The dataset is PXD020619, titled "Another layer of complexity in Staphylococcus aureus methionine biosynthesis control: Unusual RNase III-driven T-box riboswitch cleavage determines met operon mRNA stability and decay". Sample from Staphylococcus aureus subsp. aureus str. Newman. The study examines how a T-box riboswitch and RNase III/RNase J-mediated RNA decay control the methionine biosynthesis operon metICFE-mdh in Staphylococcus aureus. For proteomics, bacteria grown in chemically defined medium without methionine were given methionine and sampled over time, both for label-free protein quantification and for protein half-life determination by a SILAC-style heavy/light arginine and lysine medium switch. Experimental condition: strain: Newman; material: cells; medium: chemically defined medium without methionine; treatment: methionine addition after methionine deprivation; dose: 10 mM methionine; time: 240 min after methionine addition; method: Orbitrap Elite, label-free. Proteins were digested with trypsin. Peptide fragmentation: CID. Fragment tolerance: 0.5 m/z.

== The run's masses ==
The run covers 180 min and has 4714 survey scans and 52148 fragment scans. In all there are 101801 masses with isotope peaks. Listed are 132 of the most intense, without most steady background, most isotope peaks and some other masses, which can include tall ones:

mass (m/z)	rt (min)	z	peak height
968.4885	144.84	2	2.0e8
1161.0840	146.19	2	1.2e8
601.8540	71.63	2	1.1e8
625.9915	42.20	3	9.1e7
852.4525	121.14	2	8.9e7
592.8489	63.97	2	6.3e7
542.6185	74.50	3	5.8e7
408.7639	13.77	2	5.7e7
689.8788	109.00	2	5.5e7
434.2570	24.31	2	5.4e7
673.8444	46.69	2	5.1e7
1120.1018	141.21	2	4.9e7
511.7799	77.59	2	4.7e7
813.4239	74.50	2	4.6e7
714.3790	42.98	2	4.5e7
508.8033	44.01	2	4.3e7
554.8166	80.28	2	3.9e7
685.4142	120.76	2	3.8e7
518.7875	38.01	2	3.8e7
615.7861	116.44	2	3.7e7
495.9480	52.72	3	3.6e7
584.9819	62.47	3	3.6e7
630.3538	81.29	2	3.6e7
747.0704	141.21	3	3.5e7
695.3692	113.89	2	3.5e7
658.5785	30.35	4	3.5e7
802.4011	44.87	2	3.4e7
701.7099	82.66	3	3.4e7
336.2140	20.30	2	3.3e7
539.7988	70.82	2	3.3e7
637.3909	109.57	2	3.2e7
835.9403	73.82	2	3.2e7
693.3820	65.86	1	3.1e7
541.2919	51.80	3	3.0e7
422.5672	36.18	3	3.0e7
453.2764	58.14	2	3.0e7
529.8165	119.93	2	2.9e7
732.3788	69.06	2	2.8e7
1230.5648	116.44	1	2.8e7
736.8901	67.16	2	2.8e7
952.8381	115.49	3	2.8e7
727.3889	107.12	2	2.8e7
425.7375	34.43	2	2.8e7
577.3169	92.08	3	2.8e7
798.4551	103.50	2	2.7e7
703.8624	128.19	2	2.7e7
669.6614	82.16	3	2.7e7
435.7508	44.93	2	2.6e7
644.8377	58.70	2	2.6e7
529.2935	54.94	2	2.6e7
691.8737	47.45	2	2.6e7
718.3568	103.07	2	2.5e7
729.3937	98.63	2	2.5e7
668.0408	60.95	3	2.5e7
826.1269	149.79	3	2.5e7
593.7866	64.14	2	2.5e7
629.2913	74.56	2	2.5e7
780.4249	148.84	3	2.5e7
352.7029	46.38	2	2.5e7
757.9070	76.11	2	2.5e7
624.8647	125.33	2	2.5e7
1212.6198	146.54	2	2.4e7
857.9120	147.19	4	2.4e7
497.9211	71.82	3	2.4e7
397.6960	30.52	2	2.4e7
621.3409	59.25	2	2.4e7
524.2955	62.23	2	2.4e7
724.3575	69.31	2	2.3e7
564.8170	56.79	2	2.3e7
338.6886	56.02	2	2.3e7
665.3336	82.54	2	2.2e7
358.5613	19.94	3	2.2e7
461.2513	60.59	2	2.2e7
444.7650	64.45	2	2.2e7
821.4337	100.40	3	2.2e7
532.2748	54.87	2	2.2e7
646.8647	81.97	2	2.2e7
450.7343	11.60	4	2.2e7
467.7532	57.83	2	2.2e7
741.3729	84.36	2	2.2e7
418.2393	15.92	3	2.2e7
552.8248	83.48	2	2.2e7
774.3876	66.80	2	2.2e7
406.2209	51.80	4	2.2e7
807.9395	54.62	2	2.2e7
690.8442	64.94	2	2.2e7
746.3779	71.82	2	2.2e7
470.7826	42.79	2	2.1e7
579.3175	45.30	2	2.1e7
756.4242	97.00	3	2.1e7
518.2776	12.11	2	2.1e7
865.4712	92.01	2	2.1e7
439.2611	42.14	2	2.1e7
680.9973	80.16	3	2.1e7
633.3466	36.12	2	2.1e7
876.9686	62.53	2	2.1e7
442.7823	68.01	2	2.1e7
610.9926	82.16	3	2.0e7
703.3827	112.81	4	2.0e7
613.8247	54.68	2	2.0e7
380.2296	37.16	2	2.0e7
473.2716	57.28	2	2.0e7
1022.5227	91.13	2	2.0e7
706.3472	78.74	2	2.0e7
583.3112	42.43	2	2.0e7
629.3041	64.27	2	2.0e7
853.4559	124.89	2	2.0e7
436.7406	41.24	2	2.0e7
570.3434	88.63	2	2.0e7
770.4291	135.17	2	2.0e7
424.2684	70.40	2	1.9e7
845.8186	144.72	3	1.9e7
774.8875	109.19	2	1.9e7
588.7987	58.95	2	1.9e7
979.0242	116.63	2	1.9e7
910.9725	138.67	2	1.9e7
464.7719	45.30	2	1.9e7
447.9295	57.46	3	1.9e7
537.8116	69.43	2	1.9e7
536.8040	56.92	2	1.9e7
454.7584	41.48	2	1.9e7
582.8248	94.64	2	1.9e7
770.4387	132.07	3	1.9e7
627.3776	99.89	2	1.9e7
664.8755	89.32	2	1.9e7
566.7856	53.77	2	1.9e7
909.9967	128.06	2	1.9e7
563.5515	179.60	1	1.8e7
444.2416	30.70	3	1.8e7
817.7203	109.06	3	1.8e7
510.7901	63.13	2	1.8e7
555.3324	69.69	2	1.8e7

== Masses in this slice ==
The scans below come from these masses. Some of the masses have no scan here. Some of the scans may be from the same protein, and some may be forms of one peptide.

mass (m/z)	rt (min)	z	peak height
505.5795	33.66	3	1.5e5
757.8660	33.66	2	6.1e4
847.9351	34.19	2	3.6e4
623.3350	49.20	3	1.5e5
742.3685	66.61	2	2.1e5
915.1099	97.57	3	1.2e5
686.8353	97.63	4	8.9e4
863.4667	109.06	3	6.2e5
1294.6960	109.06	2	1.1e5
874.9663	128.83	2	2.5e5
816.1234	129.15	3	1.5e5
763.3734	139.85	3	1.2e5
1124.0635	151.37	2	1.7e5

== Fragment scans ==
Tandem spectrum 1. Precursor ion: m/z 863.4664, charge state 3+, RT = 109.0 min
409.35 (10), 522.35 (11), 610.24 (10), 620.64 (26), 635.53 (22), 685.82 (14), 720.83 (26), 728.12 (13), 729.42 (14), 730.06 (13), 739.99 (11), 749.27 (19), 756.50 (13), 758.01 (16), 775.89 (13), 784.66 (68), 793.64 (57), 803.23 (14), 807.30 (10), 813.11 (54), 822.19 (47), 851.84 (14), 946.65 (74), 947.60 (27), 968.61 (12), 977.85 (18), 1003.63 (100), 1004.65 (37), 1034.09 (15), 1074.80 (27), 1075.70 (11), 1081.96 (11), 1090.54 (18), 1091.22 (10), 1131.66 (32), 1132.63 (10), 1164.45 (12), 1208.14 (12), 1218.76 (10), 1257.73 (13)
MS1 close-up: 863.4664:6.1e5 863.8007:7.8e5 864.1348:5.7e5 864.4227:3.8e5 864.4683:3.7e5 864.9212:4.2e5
Candidates:
* TIASQHNAYATVISGAGPTILIFSR	0.90
Source protein: Homoserine kinase (thrB, A6QGN2)
Identified fragments: 409.35 y3; 522.35 y4; 610.24 y12^2; 635.53 y5; 685.82 b13^2; 729.42 b14^2; 784.66 b16-18^2; 793.64 b16^2; 813.11 b17-18^2; 822.19 b17^2; 946.65 y8; 947.60 y8 M+1; 968.61 b9-18 or b20-18^2; 977.85 b20^2; 1003.63 y9; 1004.65 y9 M+1; 1034.09 b21^2; 1074.80 y10; 1075.70 y10 M+1; 1090.54 b22^2; 1131.66 y11; 1132.63 y11 M+1; 1164.45 b23^2; 1208.14 b24^2; 1218.76 y12; 1257.73 b12

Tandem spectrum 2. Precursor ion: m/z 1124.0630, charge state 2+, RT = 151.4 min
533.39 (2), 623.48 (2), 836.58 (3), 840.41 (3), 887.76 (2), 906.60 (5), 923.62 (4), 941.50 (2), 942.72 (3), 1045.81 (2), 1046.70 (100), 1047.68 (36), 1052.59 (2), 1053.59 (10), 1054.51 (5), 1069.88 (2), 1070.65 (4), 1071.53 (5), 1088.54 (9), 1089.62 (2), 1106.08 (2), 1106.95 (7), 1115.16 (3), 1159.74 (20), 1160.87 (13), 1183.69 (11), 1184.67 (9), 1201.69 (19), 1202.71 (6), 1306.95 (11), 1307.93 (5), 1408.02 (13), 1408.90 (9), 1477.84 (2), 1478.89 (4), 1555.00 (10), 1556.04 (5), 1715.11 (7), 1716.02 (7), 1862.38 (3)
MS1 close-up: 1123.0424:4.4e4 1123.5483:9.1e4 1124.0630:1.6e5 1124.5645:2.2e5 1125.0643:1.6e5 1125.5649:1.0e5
Candidates:
* QADAFC(cam)FTFIPLNVIDTFK	0.99
Source protein: Uncharacterized protein (NWMN_0079, A0A0H3K5L3)
Identified fragments: 533.39 b5; 623.48 y5; 836.58 y7; 840.41 b7; 923.62 b8-18; 941.50 b8; 1046.70 y9; 1047.68 y9 M+1; 1070.65 b9-18; 1071.53 b9-17; 1088.54 b9; 1089.62 b9 M+1; 1115.16 parent-18^2; 1159.74 y10; 1160.87 y10 M+1; 1183.69 b10-18; 1201.69 b10; 1202.71 b10 M+1; 1306.95 y11; 1307.93 y11 M+1; 1408.02 y12; 1408.90 y12 M+1; 1555.00 y13; 1556.04 y13 M+1; 1715.11 y14; 1716.02 y14 M+1

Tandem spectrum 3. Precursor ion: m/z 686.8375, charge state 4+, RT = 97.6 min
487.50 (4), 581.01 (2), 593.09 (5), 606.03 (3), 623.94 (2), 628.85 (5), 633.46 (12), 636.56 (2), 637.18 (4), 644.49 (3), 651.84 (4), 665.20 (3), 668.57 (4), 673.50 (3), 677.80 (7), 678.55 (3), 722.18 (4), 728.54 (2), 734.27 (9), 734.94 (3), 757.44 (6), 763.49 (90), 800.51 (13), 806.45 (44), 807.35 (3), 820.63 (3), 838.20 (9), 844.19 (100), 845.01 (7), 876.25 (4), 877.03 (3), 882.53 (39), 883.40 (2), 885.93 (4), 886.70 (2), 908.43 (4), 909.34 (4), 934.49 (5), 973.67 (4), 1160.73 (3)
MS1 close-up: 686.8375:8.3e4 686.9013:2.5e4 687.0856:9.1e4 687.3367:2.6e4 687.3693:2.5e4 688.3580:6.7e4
Candidates:
* VDLESEYTNHLFANHPSAVIAMER picked at isotope +1	0.85
Source protein: Uncharacterized protein (NWMN_0079, A0A0H3K5L3)
Identified fragments: 673.50 b6; 734.27 y19^3; 763.49 y20^3; 800.51 y21-17^3 or y21-18^3; 806.45 y21^3; 844.19 y22^3; 882.53 y23^3; 885.93 b15^2; 934.49 b16^2; 973.67 y9

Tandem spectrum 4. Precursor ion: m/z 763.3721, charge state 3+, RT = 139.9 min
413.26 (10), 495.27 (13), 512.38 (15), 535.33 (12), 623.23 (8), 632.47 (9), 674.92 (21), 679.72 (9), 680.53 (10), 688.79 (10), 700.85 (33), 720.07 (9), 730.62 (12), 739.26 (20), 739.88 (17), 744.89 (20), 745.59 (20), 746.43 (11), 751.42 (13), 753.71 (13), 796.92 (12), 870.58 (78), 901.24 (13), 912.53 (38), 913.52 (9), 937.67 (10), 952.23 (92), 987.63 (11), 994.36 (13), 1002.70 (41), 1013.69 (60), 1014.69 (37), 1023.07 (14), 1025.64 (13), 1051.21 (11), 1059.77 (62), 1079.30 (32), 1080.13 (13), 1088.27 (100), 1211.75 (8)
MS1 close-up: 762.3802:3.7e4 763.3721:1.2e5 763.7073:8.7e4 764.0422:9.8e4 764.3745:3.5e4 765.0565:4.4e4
Candidates:
* IGNTYFDEHWLFYDLINK	0.99
Source protein: Uncharacterized protein (NWMN_0770, A0A0H3K6W5)
Identified fragments: 623.23 b10-18^2; 632.47 b10^2; 674.92 y10^2; 688.79 b11^2; 739.26 y11^2; 796.92 y12^2; 870.58 y13^2; 901.24 b14^2; 912.53 y7; 913.52 y7 M+1; 952.23 y14^2; 1002.70 y15^2; 1025.64 y8; 1059.77 y16^2; 1088.27 y17^2; 1211.75 y9

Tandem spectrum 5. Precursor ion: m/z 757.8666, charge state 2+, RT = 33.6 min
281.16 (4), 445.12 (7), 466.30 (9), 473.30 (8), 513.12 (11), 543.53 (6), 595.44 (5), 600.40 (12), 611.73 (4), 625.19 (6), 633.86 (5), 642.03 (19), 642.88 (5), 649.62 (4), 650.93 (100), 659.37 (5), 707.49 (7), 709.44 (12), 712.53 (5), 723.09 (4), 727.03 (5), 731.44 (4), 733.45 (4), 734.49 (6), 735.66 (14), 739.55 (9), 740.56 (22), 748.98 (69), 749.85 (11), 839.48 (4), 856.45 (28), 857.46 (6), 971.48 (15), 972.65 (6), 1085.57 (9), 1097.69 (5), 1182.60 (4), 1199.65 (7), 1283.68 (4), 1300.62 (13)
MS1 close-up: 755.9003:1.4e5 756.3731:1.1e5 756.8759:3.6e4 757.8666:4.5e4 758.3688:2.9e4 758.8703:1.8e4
Candidates:
* TLTNNDFNEYKR	0.99
Source protein: Uncharacterized protein (NWMN_0770, A0A0H3K6W5)
Identified fragments: 466.30 y3; 543.53 y8^2; 595.44 y4; 600.40 y9^2; 642.03 y10-18^2; 650.93 y10^2; 659.37 b6; 707.49 y11^2; 709.44 y5; 748.98 parent-18^2; 839.48 y6-17; 856.45 y6; 857.46 y6 M+1; 971.48 y7; 972.65 y7 M+1; 1085.57 y8; 1182.60 y9-17; 1199.65 y9; 1283.68 y10-17; 1300.62 y10

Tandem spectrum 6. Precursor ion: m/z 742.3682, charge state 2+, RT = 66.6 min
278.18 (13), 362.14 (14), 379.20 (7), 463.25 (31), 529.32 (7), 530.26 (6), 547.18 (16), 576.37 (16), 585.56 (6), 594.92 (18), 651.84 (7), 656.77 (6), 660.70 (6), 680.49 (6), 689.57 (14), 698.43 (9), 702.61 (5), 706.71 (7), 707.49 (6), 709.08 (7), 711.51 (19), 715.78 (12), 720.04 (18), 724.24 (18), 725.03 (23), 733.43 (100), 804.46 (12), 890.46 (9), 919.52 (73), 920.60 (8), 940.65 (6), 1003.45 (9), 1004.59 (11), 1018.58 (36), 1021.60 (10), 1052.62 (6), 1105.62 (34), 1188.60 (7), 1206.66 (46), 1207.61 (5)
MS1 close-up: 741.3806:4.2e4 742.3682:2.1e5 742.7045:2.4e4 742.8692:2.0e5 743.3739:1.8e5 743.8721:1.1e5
Candidates:
* YNTSVDDIITSQK	0.99
Source protein: Coproporphyrinogen III oxidase (hemY, A0A0H3K8Y5)
Identified fragments: 278.18 b2; 362.14 b3-17; 379.20 b3; 463.25 y4; 547.18 b5-18; 576.37 y5; 594.92 y11-18^2; 651.84 y12-18^2; 680.49 b6; 689.57 y6; 733.43 parent-18^2; 804.46 y7; 890.46 b8-18; 919.52 y8; 920.60 y8 M+1; 1003.45 b9-18; 1004.59 b9-17; 1018.58 y9; 1021.60 b9; 1105.62 y10; 1188.60 y11-18; 1206.66 y11; 1207.61 y11 M+1

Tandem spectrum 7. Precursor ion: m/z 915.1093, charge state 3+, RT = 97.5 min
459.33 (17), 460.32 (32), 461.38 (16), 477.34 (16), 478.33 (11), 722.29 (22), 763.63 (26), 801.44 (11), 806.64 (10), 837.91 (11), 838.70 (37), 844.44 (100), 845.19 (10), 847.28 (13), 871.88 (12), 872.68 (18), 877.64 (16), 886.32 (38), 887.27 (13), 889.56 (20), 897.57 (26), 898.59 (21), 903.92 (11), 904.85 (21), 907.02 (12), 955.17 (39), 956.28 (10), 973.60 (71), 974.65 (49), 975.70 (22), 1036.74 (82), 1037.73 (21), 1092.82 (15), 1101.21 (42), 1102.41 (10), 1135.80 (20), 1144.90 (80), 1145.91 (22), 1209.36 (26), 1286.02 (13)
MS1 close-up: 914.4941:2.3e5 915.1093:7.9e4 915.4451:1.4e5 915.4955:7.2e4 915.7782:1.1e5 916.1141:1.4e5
Candidates:
* VDLESEYTNHLFANHPSAVIAMER	0.60
Source protein: Uncharacterized protein (NWMN_0079, A0A0H3K5L3), if the peptide is right
Identified fragments: 722.29 y13^2; 837.91 y15-18^2 or y22-18^3; 847.28 y15^2; 886.32 b15^2; 903.92 y16^2; 973.60 y9; 974.65 y9 M+1

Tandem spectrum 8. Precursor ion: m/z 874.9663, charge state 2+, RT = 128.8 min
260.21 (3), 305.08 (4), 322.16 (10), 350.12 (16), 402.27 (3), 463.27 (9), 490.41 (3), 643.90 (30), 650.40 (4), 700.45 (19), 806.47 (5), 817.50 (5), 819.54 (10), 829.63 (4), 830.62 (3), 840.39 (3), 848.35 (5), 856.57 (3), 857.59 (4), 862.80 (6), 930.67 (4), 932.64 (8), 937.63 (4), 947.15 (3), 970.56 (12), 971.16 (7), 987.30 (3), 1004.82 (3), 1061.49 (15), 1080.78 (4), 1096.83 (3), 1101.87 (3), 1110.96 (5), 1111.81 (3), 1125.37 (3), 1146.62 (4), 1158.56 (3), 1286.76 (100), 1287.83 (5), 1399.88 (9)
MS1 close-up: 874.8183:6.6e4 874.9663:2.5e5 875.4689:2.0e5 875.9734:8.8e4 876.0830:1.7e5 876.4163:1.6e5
Candidates:
* WYIPQEISELTLTR	0.99
Source protein: Uncharacterized protein (NWMN_0079, A0A0H3K5L3)
Identified fragments: 322.16 a2; 350.12 b2; 463.27 b3; 490.41 y4; 643.90 y11^2; 700.45 y12^2; 817.50 b6; 819.54 y7; 930.67 b7; 932.64 y8; 1061.49 y9; 1146.62 b9; 1286.76 y11; 1287.83 y11 M+1; 1399.88 y12

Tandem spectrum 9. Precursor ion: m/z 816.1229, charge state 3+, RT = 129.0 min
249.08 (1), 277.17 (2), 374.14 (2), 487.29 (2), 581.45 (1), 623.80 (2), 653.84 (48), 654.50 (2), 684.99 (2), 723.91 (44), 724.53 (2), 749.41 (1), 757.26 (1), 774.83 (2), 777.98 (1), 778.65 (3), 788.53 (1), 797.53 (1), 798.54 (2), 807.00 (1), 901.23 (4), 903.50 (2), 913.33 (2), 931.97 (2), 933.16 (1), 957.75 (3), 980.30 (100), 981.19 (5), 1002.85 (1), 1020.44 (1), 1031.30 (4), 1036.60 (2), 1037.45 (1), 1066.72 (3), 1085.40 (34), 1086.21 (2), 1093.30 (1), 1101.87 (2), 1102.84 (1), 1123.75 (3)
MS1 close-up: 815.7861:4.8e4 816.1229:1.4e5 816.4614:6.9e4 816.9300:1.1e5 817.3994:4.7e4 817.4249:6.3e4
Candidates:
* LYPIPGGSIMGIPTDIKPFVTTK picked at isotope +1	0.90
Source protein: Coproporphyrinogen III oxidase (hemY, A0A0H3K8Y5)
Identified fragments: 374.14 b3; 487.29 b4; 653.84 y19^3; 723.91 y21^3; 903.50 y17^2; 931.97 y18^2; 980.30 y19^2; 1085.40 y21^2

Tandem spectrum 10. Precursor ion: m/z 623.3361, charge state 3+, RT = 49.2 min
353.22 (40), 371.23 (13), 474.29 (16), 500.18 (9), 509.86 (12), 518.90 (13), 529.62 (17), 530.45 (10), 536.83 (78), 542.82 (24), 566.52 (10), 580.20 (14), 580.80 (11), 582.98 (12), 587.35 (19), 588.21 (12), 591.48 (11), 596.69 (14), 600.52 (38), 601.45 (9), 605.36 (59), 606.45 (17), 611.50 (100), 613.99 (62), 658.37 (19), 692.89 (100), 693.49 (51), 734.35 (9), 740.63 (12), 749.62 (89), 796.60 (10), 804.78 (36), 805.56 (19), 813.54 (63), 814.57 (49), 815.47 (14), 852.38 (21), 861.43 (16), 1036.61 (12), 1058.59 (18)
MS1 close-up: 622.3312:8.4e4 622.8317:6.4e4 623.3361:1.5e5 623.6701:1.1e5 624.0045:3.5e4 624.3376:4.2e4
Candidates:
* EIQIGKYPSGHALPTEK	0.99
Source protein: Uncharacterized protein (NWMN_0079, A0A0H3K5L3)
Identified fragments: 353.22 b3-18; 371.23 b3; 474.29 y4; 518.90 y10^2; 542.82 y15^3; 587.35 y5; 591.48 y11-18^2; 600.52 y11^2; 658.37 y6; 692.89 y13^2; 740.63 y14-18^2; 749.62 y14^2; 813.54 y15^2; 852.38 y8; 1036.61 y10

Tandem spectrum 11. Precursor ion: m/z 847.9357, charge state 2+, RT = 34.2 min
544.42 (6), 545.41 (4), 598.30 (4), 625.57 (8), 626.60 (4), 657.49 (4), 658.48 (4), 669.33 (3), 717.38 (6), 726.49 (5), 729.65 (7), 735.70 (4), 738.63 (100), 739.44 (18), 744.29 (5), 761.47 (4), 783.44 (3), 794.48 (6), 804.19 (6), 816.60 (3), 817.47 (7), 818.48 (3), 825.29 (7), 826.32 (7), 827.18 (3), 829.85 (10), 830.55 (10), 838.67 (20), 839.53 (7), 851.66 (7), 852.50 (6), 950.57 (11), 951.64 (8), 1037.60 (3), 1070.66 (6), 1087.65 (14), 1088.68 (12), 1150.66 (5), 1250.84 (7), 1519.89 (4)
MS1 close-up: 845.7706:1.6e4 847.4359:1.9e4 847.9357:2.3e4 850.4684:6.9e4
Candidates:
* SMPQYHVGHIQQIR picked at isotope +1	0.99
Source protein: Coproporphyrinogen III oxidase (hemY, A0A0H3K8Y5)
Identified fragments: 544.42 y4; 657.49 y5; 726.49 b6-18; 738.63 y12^2; 744.29 b6; 794.48 y6; 804.19 y13^2; 825.29 b7-18; 838.67 parent-18^2; 851.66 y7; 950.57 y8; 951.64 y8 M+1; 1037.60 b9; 1070.66 y9-17; 1087.65 y9; 1088.68 y9 M+1; 1150.66 b10; 1250.84 y10; 1519.89 b13

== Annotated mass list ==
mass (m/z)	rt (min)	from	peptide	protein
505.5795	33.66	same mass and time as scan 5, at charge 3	TLTNNDFNEYKR	Uncharacterized protein (A0A0H3K6W5)
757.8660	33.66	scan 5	TLTNNDFNEYKR	Uncharacterized protein (A0A0H3K6W5)
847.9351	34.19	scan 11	SMPQYHVGHIQQIR picked at isotope +1	hemY
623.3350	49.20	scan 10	EIQIGKYPSGHALPTEK	Uncharacterized protein (A0A0H3K5L3)
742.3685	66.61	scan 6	YNTSVDDIITSQK	hemY
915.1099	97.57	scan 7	VDLESEYTNHLFANHPSAVIAMER (uncertain)	Uncharacterized protein (A0A0H3K5L3), if the peptide is right
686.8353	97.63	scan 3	VDLESEYTNHLFANHPSAVIAMER picked at isotope +1	Uncharacterized protein (A0A0H3K5L3)
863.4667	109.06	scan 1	TIASQHNAYATVISGAGPTILIFSR	thrB
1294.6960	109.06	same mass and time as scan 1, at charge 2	TIASQHNAYATVISGAGPTILIFSR	thrB
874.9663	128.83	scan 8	WYIPQEISELTLTR	Uncharacterized protein (A0A0H3K5L3)
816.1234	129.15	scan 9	LYPIPGGSIMGIPTDIKPFVTTK picked at isotope +1	hemY
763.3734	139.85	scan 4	IGNTYFDEHWLFYDLINK	Uncharacterized protein (A0A0H3K6W5)
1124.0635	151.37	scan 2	QADAFC(cam)FTFIPLNVIDTFK	Uncharacterized protein (A0A0H3K5L3)

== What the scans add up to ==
- Scans 2, 3, 8 and 10: 4 peptides of Uncharacterized protein (NWMN_0079, A0A0H3K5L3). These scans cover residues 23-39, 111-134, 145-163 and 232-245 of its 251 residues. Scan 7 may belong here too.
- Scans 4 and 5: 2 peptides of Uncharacterized protein (NWMN_0770, A0A0H3K6W5). These scans cover residues 6-17 and 147-164 of its 164 residues.
- Scans 6, 9 and 11: 3 peptides of Coproporphyrinogen III oxidase (hemY, A0A0H3K8Y5). These scans cover residues 96-118, 250-262 and 410-423 of its 466 residues.